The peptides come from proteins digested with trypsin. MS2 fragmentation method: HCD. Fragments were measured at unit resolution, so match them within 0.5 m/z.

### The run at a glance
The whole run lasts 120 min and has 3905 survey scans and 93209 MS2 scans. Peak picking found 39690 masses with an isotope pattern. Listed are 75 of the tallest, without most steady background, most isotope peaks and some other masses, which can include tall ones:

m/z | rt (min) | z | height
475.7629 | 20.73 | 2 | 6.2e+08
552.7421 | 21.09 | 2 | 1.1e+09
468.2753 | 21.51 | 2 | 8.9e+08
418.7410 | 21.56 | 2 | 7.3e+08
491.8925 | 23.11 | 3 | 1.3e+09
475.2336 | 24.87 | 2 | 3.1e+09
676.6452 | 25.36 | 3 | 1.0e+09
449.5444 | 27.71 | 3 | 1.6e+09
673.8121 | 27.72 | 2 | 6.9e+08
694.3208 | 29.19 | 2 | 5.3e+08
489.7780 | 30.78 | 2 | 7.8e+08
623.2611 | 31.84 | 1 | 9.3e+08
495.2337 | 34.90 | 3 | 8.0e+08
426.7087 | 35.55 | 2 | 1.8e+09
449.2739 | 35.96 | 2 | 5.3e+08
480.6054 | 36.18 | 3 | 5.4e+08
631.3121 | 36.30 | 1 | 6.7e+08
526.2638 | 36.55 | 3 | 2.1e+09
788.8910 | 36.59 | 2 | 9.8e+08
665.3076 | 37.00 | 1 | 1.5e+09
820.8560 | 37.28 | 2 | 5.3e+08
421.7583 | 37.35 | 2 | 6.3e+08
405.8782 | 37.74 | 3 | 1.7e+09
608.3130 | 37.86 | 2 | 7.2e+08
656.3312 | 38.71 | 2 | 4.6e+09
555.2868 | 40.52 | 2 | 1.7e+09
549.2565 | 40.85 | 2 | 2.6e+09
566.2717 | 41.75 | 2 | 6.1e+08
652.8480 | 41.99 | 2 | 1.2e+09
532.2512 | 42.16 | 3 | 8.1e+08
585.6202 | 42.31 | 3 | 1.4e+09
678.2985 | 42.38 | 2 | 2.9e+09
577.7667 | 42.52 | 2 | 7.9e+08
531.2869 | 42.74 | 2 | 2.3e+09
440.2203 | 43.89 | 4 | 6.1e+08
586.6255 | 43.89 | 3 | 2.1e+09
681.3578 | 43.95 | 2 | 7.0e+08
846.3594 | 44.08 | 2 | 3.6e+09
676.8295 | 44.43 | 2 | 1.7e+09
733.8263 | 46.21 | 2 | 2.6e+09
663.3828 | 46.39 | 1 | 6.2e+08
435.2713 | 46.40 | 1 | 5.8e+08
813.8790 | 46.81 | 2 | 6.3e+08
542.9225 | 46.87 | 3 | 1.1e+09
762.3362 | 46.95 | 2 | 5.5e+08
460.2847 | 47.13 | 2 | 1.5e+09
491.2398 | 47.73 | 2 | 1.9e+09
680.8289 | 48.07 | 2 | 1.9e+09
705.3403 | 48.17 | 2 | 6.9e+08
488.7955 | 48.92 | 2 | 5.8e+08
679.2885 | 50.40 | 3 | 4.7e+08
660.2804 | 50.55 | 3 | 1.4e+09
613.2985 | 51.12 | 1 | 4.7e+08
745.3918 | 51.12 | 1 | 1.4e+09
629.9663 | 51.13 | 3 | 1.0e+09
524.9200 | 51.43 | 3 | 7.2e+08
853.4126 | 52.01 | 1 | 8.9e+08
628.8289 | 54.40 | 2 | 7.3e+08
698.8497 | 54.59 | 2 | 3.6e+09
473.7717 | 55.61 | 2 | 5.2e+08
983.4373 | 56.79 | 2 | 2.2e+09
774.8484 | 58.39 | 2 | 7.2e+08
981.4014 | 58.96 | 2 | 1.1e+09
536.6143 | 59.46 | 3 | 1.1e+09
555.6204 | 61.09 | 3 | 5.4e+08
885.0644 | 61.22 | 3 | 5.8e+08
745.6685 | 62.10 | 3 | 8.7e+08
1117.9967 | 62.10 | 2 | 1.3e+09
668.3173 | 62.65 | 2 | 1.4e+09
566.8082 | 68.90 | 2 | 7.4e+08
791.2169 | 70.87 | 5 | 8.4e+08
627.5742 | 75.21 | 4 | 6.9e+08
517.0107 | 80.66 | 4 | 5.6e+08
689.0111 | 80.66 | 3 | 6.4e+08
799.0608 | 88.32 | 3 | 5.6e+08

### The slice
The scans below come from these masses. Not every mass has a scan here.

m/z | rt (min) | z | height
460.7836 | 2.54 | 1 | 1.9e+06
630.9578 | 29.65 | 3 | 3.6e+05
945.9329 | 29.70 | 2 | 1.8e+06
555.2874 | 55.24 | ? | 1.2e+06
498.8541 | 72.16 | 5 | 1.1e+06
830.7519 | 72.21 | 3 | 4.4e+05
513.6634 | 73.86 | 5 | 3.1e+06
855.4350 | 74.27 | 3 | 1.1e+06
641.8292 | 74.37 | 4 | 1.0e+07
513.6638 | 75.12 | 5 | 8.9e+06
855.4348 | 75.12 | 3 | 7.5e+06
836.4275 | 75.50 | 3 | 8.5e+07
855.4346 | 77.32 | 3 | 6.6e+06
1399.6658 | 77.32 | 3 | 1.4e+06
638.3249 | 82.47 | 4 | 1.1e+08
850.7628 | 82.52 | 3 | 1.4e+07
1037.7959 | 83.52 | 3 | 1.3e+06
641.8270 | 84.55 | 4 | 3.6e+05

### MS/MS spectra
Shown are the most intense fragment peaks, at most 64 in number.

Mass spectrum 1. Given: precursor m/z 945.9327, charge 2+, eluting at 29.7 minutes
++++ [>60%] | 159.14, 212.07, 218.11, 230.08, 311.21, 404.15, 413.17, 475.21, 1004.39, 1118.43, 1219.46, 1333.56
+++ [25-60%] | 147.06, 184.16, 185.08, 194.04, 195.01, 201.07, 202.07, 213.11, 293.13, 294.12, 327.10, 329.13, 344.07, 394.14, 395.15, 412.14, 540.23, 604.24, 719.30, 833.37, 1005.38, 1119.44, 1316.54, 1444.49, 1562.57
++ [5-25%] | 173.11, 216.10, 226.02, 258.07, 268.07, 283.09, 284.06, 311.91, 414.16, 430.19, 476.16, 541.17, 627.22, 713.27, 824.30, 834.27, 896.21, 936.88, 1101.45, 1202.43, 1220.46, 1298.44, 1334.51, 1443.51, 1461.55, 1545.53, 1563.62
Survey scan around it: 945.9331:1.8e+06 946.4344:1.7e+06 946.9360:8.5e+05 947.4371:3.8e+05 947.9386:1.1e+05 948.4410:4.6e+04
What it could be:
#1 QTVTQNTNGNNDEAWAK (0.99)
Annotation:
- y1+ +K, 147.06
- y2+ +A, 218.11
- y3+ +W, 404.15
- y4+ +A, 475.21
- y5+ +E, 604.24
- y6+ +D, 719.30
- y7+ +N, 833.37
- y9+ +GN, 1004.39
- y10+ +N, 1118.43
- y11+ +T, 1219.46
- y12+ +N, 1333.56
- y13+ +Q, 1461.55
- y14+ +T, 1562.57
- b2+ +QT, 230.08
- b3+ +V, 329.13
- b4+ +T, 430.19
- y2-NH3+, 201.07
- y10-NH3+, 1101.45
- y11-NH3+, 1202.43
- y12-NH3+, 1316.54
- y13-H2O+, 1443.51
- y14-NH3+, 1545.53
- b2-H2O+, 212.07
- b3-H2O+, 311.21
- b4-H2O+, 412.14
- b4-NH3+, 413.17
- b5-H2O+, 540.23
- precursor-H2O++, 936.88
- imm. W, 159.14
- b4-NH3+ isotope, 414.16
- y4+ isotope, 476.16
- y7+ isotope, 834.27
- y9+ isotope, 1005.38
- y10+ isotope, 1119.44
- y11+ isotope, 1220.46
- y12+ isotope, 1334.51
- y14+ isotope, 1563.62

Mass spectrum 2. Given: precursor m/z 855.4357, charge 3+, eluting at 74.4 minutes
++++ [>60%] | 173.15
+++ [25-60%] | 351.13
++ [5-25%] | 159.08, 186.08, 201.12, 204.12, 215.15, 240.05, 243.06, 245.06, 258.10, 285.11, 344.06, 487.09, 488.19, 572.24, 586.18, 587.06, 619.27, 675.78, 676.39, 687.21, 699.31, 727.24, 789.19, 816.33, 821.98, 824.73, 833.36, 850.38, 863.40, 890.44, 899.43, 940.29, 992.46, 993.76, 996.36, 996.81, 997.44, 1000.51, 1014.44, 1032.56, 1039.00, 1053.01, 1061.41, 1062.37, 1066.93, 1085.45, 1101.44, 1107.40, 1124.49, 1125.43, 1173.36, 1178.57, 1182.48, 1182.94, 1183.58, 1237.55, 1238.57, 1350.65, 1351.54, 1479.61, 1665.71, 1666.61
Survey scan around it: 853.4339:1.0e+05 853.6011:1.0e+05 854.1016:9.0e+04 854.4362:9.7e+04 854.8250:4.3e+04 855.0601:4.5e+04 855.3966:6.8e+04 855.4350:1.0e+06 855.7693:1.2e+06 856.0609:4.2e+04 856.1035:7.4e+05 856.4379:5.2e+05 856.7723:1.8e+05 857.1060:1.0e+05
What it could be:
#1 TVGGKEDVIWELLNH(+57.02)AQEHFGK (0.70)
#2 anything else (0.30)
Annotation:
- y2+ +GK, 204.12
- y3+ +F, 351.13
- y4+ +H, 488.19
- y4++, 245.06
- y7+ +AQE, 816.33
- y9+ +NH(+57.02), 1124.49
- y10+ +L, 1237.55
- y10++, 619.27
- y11+ +L, 1350.65
- y11++, 675.78
- y12+ +E, 1479.61
- y13+ +W, 1665.71
- y13++, 833.36
- y14++ +I, 890.44
- y16++ +DV, 997.44
- y17++ +E, 1061.41
- y20++ +GGK, 1182.48
- y21+++ +V, 821.98
- b2+ +TV, 201.12
- b3+ +G, 258.10
- b6+ +GKE, 572.24
- b7+ +D, 687.21
- b7++, 344.06
- b9+ +VI, 899.43
- b10+ +W, 1085.45
- b18++, 1039.00
- y2-H2O+, 186.08
- y6-H2O+, 727.24
- y8-H2O+, 992.46
- b3-H2O+, 240.05
- a2+, 173.15
- y17-NH3++ or y17-H2O++, 1053.01
- imm. W, 159.08
- y10+ isotope, 1238.57
- y11+ isotope, 1351.54
- y13+ isotope, 1666.61

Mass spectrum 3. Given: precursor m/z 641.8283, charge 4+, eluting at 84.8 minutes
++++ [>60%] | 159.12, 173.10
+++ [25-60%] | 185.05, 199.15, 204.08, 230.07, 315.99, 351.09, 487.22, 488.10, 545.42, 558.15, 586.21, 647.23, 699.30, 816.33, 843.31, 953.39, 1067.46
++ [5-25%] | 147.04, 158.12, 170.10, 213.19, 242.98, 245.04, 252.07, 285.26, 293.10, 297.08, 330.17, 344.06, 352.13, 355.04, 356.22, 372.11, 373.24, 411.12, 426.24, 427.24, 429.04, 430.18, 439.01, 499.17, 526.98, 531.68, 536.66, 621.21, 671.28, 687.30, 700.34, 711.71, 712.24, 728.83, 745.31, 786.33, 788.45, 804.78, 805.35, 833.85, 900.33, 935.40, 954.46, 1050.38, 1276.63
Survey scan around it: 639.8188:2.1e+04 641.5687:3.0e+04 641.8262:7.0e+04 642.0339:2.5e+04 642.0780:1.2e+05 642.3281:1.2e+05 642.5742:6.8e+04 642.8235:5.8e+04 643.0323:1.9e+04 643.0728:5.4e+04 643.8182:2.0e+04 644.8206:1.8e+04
What it could be: unidentified

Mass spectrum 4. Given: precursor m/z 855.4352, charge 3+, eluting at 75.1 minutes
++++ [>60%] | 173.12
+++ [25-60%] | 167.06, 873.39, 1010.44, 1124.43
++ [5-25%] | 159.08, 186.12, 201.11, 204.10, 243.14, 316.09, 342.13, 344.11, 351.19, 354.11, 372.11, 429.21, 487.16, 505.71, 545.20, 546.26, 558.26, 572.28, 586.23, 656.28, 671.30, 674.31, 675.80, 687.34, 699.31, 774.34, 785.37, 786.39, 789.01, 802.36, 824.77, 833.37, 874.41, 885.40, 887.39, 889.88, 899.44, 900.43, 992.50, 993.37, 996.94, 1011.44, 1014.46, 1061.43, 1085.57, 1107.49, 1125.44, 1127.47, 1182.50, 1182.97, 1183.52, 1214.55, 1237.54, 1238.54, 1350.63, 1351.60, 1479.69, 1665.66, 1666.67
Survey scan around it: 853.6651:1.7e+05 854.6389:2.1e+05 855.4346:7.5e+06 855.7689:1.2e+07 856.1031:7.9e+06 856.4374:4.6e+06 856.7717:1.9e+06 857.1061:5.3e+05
What it could be:
#1 TVGGKEDVIWELLNHAQEH(+57.02)FGK (0.75)
#2 anything else (0.25)
Annotation:
- y2+ +GK, 204.10
- y3+ +F, 351.19
- y4+ +H(+57.02), 545.20
- y5+ +E, 674.31
- y6+ +Q, 802.36
- y7+ +A, 873.39
- y8+ +H, 1010.44
- y8++, 505.71
- y9+ +N, 1124.43
- y10+ +L, 1237.54
- y11+ +L, 1350.63
- y11++, 675.80
- y12+ +E, 1479.69
- y13+ +W, 1665.66
- y13++, 833.37
- y14++ +I, 889.88
- y16++ +DV, 996.94
- y17++ +E, 1061.43
- y20++ +GGK, 1182.50
- y20+++, 789.01
- b2+ +TV, 201.11
- b6+, 572.28
- b7+ +D, 687.34
- b7++, 344.11
- b8+ +V, 786.39
- b9+ +I, 899.44
- b10+ +W, 1085.57
- b11+ +E, 1214.55
- y2-H2O+, 186.12
- y5-H2O+, 656.28
- y6-NH3+, 785.37
- y8-H2O+, 992.50
- a2+, 173.12
- b19++ or y9-NH3+, 1107.49
- imm. W, 159.08
- y4+ isotope, 546.26
- y7+ isotope, 874.41
- b9+ isotope, 900.43
- y8+ isotope, 1011.44
- y10+ isotope, 1238.54
- y11+ isotope, 1351.60
- y13+ isotope, 1666.67

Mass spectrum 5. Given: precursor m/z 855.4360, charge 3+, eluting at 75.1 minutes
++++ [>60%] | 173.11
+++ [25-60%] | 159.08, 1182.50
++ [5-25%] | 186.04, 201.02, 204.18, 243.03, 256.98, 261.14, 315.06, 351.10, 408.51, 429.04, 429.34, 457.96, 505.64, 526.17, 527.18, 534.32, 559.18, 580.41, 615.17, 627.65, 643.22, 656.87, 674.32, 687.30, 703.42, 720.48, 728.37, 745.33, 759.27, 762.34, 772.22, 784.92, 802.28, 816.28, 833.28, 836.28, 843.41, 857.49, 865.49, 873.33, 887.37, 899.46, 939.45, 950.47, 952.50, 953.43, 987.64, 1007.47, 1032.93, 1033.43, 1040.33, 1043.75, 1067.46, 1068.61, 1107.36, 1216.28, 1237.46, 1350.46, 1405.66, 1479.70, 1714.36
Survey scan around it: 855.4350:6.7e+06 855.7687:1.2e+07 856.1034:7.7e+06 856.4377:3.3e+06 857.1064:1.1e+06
What it could be: unassigned

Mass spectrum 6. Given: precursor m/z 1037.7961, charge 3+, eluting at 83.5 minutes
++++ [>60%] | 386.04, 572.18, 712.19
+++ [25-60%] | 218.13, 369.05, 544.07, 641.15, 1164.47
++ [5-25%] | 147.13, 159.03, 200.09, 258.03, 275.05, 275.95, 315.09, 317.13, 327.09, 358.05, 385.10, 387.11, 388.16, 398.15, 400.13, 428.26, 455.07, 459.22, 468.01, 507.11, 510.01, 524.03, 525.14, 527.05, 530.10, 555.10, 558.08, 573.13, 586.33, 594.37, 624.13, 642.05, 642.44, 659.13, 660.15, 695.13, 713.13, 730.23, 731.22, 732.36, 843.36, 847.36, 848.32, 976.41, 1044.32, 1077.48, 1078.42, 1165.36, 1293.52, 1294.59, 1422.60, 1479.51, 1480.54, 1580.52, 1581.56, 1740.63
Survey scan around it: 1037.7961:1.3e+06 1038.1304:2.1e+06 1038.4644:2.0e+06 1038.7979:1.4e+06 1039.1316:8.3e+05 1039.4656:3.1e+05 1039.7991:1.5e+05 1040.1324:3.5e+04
What it could be:
#1 C(+57.02)NQ(-17.03)WSALSGGILTC(+57.02)TGEESTEDC(+57.02)IAAVAK (0.50)
#2 C(+57.02)N(-17.03)QWSALSGGILTC(+57.02)TGEESTEDC(+57.02)IAAVAK (0.25)
#3 anything else (0.25)
Annotation for the leading candidate:
- y1+ +K, 147.13
- y2+ +A, 218.13
- y3+ +V, 317.13
- y4+ +A, 388.16
- y5+ +A, 459.22
- y7+ +C(+57.02)I, 732.36
- y8+ +D, 847.36
- y9+ +E, 976.41
- y10+ +T, 1077.48
- y11+ +S, 1164.47
- y12+ +E, 1293.52
- y13+ +E, 1422.60
- y14+ +G, 1479.51
- y15+ +T, 1580.52
- y16+ +C(+57.02), 1740.63
- b2+ +C(+57.02)N, 275.05
- b3+ +Q(-17.03), 386.04
- b5+ +WS, 659.13
- b6+ +A, 730.23
- b7+ +L, 843.36
- b10+ +SGG, 1044.32
- y2-H2O+, 200.09
- b2-NH3+, 258.03
- b3-NH3+, 369.05
- b4-NH3+, 555.10
- b5-H2O+, 641.15
- b6-H2O+, 712.19
- a3+, 358.05
- b4+ or y6+, 572.18
- imm. W, 159.03
- b3+ isotope, 387.11
- b5-H2O+ isotope, 642.05
- b6+ isotope, 731.22
- y10+ isotope, 1078.42
- y11+ isotope, 1165.36
- y12+ isotope, 1294.59
- y14+ isotope, 1480.54
- y15+ isotope, 1581.56

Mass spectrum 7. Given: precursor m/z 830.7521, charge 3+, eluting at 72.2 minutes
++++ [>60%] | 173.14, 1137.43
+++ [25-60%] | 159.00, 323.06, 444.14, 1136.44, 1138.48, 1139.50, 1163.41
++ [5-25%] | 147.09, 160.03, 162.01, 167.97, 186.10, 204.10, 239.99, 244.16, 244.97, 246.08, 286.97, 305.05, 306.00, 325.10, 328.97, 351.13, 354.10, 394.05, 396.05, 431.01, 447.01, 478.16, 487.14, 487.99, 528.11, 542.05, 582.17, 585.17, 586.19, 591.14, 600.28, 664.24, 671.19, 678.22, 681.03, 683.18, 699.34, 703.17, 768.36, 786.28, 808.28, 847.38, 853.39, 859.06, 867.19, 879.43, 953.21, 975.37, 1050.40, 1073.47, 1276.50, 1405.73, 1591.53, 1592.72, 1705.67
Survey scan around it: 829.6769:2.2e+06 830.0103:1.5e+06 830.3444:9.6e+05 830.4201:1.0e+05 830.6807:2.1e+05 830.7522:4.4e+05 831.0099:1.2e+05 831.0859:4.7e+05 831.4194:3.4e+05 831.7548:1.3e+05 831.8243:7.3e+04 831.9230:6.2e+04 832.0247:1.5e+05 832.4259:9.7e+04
What it could be:
#1 TVGGKEDVIWELLN(-17.03)HAQEHFGK (0.65)
#2 anything else (0.35)
Annotation:
- y1+ +K, 147.09
- y2+ +G, 204.10
- y3+ +F, 351.13
- y8+, 953.21
- y9+ +N(-17.03), 1050.40
- y10+ +L, 1163.41
- y10++, 582.17
- y11+ +L, 1276.50
- y12+ +E, 1405.73
- y12++, 703.17
- y13+ +W, 1591.53
- y14++ +I, 853.39
- b8+, 786.28
- b12++, 664.24
- y2-H2O+, 186.10
- y5-NH3+, 600.28
- y20-H2O++, 1136.44
- b3-H2O+, 239.99
- b8-H2O+, 768.36
- a2+, 173.14
- b6++ or a4+, 286.97
- imm. W, 159.00
- y13+ isotope, 1592.72

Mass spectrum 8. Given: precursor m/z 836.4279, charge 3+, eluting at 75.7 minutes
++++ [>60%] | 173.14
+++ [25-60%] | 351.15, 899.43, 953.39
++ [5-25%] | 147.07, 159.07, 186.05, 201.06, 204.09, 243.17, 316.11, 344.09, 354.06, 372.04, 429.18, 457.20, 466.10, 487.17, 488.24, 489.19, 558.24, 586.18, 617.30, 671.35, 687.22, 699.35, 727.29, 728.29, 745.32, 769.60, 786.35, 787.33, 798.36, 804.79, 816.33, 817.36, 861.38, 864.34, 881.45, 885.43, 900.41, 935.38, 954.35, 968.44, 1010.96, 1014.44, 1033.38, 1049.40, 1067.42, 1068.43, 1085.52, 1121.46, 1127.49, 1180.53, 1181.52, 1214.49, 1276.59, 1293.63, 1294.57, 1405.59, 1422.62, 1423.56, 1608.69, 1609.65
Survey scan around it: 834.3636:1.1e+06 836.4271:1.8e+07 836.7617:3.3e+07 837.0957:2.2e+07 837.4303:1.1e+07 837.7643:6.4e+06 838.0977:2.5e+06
What it could be:
#1 TVGGKEDVIWELLNHAQEHFGK (0.99)
Annotation:
- y1+ +K, 147.07
- y2+ +G, 204.09
- y3+ +F, 351.15
- y4+ +H, 488.24
- y5+ +E, 617.30
- y6+ +Q, 745.32
- y7+ +A, 816.33
- y8+ +H, 953.39
- y9+ +N, 1067.42
- y10+ +L, 1180.53
- y11+ +L, 1293.63
- y12+ +E, 1422.62
- y13+ +W, 1608.69
- y13++, 804.79
- y14++ +I, 861.38
- y16++ +DV, 968.44
- y17++ +E, 1033.38
- b2+ +TV, 201.06
- b7+, 687.22
- b7++, 344.09
- b8+ +V, 786.35
- b9+ +I, 899.43
- b10+ +W, 1085.52
- b11+ +E, 1214.49
- b18++, 1010.96
- y2-H2O+, 186.05
- y6-H2O+, 727.29
- y7-H2O+, 798.36
- y8-H2O+, 935.38
- y9-H2O+, 1049.40
- y11-NH3+, 1276.59
- y12-NH3+, 1405.59
- b9-H2O+, 881.45
- a2+, 173.14
- imm. W, 159.07
- y4+ isotope, 489.19
- b8+ isotope, 787.33
- y7+ isotope, 817.36
- b9+ isotope, 900.41
- y8+ isotope, 954.35
- y9+ isotope, 1068.43
- y10+ isotope, 1181.52
- y11+ isotope, 1294.57
- y12+ isotope, 1423.56
- y13+ isotope, 1609.65

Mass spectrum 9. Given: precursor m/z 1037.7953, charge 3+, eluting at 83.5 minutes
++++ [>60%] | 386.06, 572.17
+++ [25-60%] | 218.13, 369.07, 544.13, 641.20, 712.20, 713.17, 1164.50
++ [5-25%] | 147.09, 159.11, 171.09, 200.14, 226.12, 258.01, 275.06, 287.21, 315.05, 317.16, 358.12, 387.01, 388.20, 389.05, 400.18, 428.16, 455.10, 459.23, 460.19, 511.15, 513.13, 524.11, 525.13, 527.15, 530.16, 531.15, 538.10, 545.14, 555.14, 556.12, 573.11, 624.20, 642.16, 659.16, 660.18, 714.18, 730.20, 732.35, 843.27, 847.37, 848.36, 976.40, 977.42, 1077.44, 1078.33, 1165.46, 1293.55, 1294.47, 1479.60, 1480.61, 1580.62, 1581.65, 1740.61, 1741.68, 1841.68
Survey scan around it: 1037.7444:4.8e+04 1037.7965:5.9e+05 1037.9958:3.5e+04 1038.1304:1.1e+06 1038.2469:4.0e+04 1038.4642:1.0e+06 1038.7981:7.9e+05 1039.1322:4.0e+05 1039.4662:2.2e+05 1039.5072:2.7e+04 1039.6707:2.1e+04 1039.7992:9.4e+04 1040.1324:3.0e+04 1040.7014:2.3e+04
What it could be:
#1 C(+57.02)NQ(-17.03)WSALSGGILTC(+57.02)TGEESTEDC(+57.02)IAAVAK (0.50)
#2 C(+57.02)N(-17.03)QWSALSGGILTC(+57.02)TGEESTEDC(+57.02)IAAVAK (0.20)
#3 anything else (0.30)
Annotation for the leading candidate:
- y1+ +K, 147.09
- y2+ +A, 218.13
- y3+ +V, 317.16
- y4+ +A, 388.20
- y5+ +A, 459.23
- y7+ +C(+57.02)I, 732.35
- y8+ +D, 847.37
- y9+ +E, 976.40
- y10+ +T, 1077.44
- y11+ +S, 1164.50
- y12+ +E, 1293.55
- y14+ +GE, 1479.60
- y15+ +T, 1580.62
- y16+ +C(+57.02), 1740.61
- y17+ +T, 1841.68
- b2+ +C(+57.02)N, 275.06
- b3+ +Q(-17.03), 386.06
- b4+ +W, 572.17
- b5+ +S, 659.16
- b6+ +A, 730.20
- b7+ +L, 843.27
- y2-H2O+, 200.14
- y10-H2O++, 530.16
- b2-NH3+, 258.01
- b3-NH3+, 369.07
- b4-NH3+, 555.14
- b5-H2O+, 641.20
- b6-H2O+, 712.20
- a3+, 358.12
- a4+, 544.13
- imm. W, 159.11
- b3+ isotope, 387.01
- b4+ isotope, 573.11
- y8+ isotope, 848.36
- y9+ isotope, 977.42
- y10+ isotope, 1078.33
- y11+ isotope, 1165.46
- y12+ isotope, 1294.47
- y14+ isotope, 1480.61
- y15+ isotope, 1581.65
- y16+ isotope, 1741.68

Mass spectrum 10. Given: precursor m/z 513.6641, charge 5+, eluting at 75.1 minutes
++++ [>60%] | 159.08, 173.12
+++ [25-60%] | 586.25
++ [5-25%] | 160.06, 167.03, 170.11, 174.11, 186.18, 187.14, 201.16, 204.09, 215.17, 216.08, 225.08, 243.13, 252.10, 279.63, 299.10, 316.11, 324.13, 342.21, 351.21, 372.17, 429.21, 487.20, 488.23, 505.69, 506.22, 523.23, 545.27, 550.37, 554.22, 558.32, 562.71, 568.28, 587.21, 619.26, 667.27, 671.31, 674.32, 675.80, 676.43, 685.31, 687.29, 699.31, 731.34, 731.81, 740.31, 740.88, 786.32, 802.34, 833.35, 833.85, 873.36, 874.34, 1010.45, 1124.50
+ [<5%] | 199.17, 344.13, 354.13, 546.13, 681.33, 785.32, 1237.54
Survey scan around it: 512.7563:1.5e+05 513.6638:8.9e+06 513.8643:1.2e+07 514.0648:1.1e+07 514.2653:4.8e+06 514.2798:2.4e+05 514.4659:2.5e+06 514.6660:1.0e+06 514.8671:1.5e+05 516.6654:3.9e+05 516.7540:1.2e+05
Relative to scan 8, the neutral mass is about 57.02 Da heavier. Shared peaks include scan 8's b2+, b7+, b7++, b8+, y2+ and y3+. Moved by the same mass: scan 8's y4+ to 545.27, y5+ to 674.32, y6+ to 802.34, y7+ to 873.36, y8+ to 1010.45.
What it could be:
#1 TVGGKEDVIWELLNHAQEH(+57.02)FGK (0.60)
#2 TVGGKEDVIWELLNHAQE(+57.02)HFGK (0.10)
#3 anything else (0.30)
Annotation for the leading candidate:
- y2+ +GK, 204.09
- y3+ +F, 351.21
- y4+ +H(+57.02), 545.27
- y5+ +E, 674.32
- y6+ +Q, 802.34
- y7+ +A, 873.36
- y8+ +H, 1010.45
- y8++, 505.69
- y9+ +N, 1124.50
- y9++, 562.71
- y10+ +L, 1237.54
- y10++, 619.26
- y11++ +L, 675.80
- y12++ +E, 740.31
- y13++ +W, 833.35
- b2+ +TV, 201.16
- b7+, 687.29
- b7++, 344.13
- b8+ +V, 786.32
- y2-H2O+, 186.18
- y2-NH3+, 187.14
- y6-NH3+, 785.32
- y12-H2O++, 731.34
- a2+, 173.12
- imm. W, 159.08
- y4+ isotope, 546.13
- y7+ isotope, 874.34

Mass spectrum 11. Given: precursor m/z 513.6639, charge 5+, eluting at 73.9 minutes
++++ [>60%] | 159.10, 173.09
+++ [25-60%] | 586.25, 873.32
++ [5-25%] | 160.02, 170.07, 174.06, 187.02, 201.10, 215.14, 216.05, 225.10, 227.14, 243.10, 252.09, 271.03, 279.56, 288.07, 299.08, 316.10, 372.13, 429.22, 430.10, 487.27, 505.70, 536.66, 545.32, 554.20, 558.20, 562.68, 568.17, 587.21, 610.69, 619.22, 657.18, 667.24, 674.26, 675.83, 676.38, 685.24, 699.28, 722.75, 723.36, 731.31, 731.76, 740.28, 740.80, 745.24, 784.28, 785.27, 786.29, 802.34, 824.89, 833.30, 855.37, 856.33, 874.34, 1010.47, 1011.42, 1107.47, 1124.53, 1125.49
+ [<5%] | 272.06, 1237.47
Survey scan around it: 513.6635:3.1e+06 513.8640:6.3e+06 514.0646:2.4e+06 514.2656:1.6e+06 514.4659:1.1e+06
Relative to scan 8, the neutral mass is about 57.02 Da heavier. Recurring here: that scan's b2+. Moved by the same mass: that scan's y4+ to 545.32, y5+ to 674.26, y6+ to 802.34, y7+ to 873.32, y8+ to 1010.47.
What it could be:
#1 TVGGKEDVIWELLNHAQEH(+57.02)FGK (0.65)
#2 anything else (0.35)
Annotation:
- y4+, 545.32
- y5+ +E, 674.26
- y6+ +Q, 802.34
- y7+ +A, 873.32
- y8+ +H, 1010.47
- y8++, 505.70
- y9+ +N, 1124.53
- y9++, 562.68
- y10+ +L, 1237.47
- y10++, 619.22
- y11++ +L, 675.83
- y12++ +E, 740.28
- y13++ +W, 833.30
- b2+ +TV, 201.10
- y2-NH3+, 187.02
- y5-NH3+, 657.18
- y6-H2O+, 784.28
- y6-NH3+, 785.27
- y7-H2O+, 855.37
- y12-H2O++, 731.31
- a2+, 173.09
- imm. W, 159.10
- y7+ isotope, 874.34
- y8+ isotope, 1011.42

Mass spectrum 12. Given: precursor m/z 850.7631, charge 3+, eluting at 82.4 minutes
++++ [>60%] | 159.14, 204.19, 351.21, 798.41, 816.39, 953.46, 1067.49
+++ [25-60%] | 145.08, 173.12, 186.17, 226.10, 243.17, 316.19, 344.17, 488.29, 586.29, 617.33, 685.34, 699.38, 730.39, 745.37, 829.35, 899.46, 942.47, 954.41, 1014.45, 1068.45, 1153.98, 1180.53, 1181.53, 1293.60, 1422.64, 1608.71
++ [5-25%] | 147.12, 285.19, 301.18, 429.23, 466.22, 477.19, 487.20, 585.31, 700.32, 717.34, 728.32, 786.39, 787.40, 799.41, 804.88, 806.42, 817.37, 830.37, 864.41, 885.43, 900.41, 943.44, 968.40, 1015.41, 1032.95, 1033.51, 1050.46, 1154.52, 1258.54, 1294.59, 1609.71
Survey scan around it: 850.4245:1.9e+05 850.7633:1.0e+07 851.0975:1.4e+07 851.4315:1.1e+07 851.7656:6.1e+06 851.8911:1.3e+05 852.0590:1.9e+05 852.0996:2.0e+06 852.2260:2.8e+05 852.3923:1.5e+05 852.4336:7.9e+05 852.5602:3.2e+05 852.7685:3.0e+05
Relative to scan 8, the neutral mass is about 43.01 Da heavier. The peaks in common include scan 8's y9+, y10+, y11+, y12+, y13+, y13++, y16++ and y17++. Shifted by that mass: that scan's b7+ to 730.39, b8+ to 829.35, b9+ to 942.47.
What it could be:
#1 (+43.01)-TVGGKEDVIWELLNHAQEHFGK (0.90)
Annotation:
- y1+ +K, 147.12
- y2+ +G, 204.19
- y3+ +F, 351.21
- y4+ +H, 488.29
- y5+ +E, 617.33
- y6+ +Q, 745.37
- y7+ +A, 816.39
- y8+ +H, 953.46
- y8++, 477.19
- y9+ +N, 1067.49
- y10+ +L, 1180.53
- y11+ +L, 1293.60
- y12+ +E, 1422.64
- y13+ +W, 1608.71
- y13++, 804.88
- y16++ +DVI, 968.40
- y17++ +E, 1033.51
- y20++ +GGK, 1153.98
- b1+ +(+43.01)-T, 145.08
- b3+ +VG, 301.18
- b7+, 730.39
- b8+ +V, 829.35
- b9+ +I, 942.47
- y2-H2O+, 186.17
- y6-NH3+, 728.32
- y7-H2O+, 798.41
- y9-NH3+, 1050.46
- b2-H2O+, 226.10
- imm. W, 159.14
- y7+ isotope, 817.37
- b9+ isotope, 943.44
- y8+ isotope, 954.41
- y9+ isotope, 1068.45
- y10+ isotope, 1181.53
- y11+ isotope, 1294.59
- y13+ isotope, 1609.71

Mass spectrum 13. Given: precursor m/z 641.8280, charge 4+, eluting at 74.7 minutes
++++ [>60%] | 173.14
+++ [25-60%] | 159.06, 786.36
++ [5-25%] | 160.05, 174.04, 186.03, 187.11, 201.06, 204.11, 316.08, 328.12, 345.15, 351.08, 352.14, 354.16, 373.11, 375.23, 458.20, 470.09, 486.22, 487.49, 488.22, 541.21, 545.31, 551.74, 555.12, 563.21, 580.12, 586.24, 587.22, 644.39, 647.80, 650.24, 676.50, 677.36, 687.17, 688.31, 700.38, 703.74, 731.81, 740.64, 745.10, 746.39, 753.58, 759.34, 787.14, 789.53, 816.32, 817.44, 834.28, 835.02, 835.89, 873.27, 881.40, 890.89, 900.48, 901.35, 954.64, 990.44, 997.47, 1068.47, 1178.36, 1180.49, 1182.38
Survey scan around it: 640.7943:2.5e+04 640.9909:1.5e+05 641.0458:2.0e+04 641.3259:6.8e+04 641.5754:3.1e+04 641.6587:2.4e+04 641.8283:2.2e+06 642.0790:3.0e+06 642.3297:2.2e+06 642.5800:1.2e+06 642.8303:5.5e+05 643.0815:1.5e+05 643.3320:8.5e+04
What it could be:
#1 TVGGKEDVIWE(+57.02)LLNHAQEHFGK (0.35)
#2 TVGGKEDVIWELLNH(+57.02)AQEHFGK (0.30)
#3 anything else (0.35)
Annotation for the leading candidate:
- y2+ +GK, 204.11
- y3+ +F, 351.08
- y4+ +H, 488.22
- y6++ +QE, 373.11
- y7+ +A, 816.32
- y10+ +LNH, 1180.49
- y11++ +L, 647.80
- y16++, 997.47
- y20++, 1182.38
- b2+ +TV, 201.06
- b8+, 786.36
- b17+++, 650.24
- y2-H2O+, 186.03
- b10-NH3+, 1068.47
- a2+, 173.14
- b7+ or b18-H2O+++, 687.17
- y12++ or b13-H2O++, 740.64
- imm. W, 159.06

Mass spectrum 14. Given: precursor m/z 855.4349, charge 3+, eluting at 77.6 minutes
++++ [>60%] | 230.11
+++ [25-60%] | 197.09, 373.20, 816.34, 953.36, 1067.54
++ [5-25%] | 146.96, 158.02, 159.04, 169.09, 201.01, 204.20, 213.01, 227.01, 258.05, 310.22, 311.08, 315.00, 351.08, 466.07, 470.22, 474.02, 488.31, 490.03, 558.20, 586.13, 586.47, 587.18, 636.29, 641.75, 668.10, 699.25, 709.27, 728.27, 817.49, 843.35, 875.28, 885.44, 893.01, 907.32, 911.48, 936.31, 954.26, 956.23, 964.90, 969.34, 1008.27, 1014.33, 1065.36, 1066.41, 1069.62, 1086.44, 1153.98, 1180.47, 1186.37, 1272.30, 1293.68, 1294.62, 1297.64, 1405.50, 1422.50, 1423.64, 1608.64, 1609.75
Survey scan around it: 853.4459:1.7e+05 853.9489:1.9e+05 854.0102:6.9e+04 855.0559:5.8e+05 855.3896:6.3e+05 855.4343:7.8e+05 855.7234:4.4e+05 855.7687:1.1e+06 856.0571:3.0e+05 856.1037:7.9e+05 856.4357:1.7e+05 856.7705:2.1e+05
Against scan 8, this peptide measures about 57.02 Da heavier. Recurring here: scan 8's y4+, y7+, y8+, y9+, y10+, y11+, y12+ and y13+. Shifted by that mass: scan 8's b2+ to 258.05, b8+ to 843.35.
What it could be:
#1 (+57.02)-TVGGKEDVIWELLNHAQEHFGK (0.65)
#2 anything else (0.35)
Annotation:
- y1+ +K, 146.96
- y2+ +G, 204.20
- y3+ +F, 351.08
- y4+ +H, 488.31
- y7+ +AQE, 816.34
- y8+ +H, 953.36
- y9+ +N, 1067.54
- y10+ +L, 1180.47
- y11+ +L, 1293.68
- y12+ +E, 1422.50
- y13+ +W, 1608.64
- y20++, 1153.98
- b2+ +(+57.02)-TV, 258.05
- b3+ +G, 315.00
- b8+, 843.35
- b11++ +IWE, 636.29
- b15++, 875.28
- y4-H2O+, 470.22
- y6-NH3+, 728.27
- y8-NH3+, 936.31
- a2+, 230.11
- y7+ isotope, 817.49
- y8+ isotope, 954.26
- y11+ isotope, 1294.62
- y12+ isotope, 1423.64
- y13+ isotope, 1609.75

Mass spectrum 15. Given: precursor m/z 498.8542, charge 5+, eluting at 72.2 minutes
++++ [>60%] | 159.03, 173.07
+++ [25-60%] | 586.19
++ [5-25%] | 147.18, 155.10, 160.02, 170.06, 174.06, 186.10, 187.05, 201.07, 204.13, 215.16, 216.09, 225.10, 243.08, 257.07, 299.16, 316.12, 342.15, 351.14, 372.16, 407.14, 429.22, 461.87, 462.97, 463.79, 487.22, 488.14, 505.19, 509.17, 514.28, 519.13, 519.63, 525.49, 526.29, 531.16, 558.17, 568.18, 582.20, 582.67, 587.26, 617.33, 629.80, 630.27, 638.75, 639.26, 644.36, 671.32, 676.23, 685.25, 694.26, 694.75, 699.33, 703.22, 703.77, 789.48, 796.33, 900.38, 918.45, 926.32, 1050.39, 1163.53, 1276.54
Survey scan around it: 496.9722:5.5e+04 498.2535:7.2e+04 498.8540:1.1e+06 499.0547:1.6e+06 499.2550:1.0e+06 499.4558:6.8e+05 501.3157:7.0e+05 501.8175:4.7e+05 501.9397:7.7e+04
What it could be:
#1 TVGGKEDVIWELLN(-17.03)HAQEHFGK (0.45)
#2 TVGGKEDVIWELLNHAQ(-17.03)EHFGK (0.25)
#3 anything else (0.30)
Annotation for the leading candidate:
- y1+ +K, 147.18
- y2+ +G, 204.13
- y3+ +F, 351.14
- y5+ +EH, 617.33
- y9+, 1050.39
- y10+ +L, 1163.53
- y10++, 582.20
- y11+ +L, 1276.54
- y11++, 638.75
- y12++ +E, 703.22
- y13++ +W, 796.33
- b2+ +TV, 201.07
- y2-H2O+, 186.10
- y2-NH3+, 187.05
- y11-H2O++, 629.80
- y12-H2O++, 694.26
- a2+, 173.07
- imm. W, 159.03

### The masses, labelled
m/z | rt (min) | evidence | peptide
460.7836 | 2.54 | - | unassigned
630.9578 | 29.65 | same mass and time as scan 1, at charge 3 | QTVTQNTNGNNDEAWAK
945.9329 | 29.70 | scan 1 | QTVTQNTNGNNDEAWAK
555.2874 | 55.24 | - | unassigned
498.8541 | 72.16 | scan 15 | TVGGKEDVIWELLN(-17.03)HAQEHFGK (only a guess)
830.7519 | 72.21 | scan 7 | TVGGKEDVIWELLN(-17.03)HAQEHFGK (uncertain)
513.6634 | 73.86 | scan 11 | TVGGKEDVIWELLNHAQEH(+57.02)FGK (uncertain)
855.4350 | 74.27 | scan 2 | TVGGKEDVIWELLNH(+57.02)AQEHFGK (uncertain)
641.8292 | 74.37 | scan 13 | TVGGKEDVIWE(+57.02)LLNHAQEHFGK (only a guess)
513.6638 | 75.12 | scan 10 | TVGGKEDVIWELLNHAQEH(+57.02)FGK (uncertain)
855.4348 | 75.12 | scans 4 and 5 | TVGGKEDVIWELLNHAQEH(+57.02)FGK (uncertain)
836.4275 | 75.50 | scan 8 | TVGGKEDVIWELLNHAQEHFGK
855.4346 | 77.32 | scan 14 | (+57.02)-TVGGKEDVIWELLNHAQEHFGK (uncertain)
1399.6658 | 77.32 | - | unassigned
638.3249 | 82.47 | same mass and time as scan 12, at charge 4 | (+43.01)-TVGGKEDVIWELLNHAQEHFGK
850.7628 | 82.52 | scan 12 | (+43.01)-TVGGKEDVIWELLNHAQEHFGK
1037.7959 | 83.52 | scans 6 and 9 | C(+57.02)NQ(-17.03)WSALSGGILTC(+57.02)TGEESTEDC(+57.02)IAAVAK (uncertain)
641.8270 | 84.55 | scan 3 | unassigned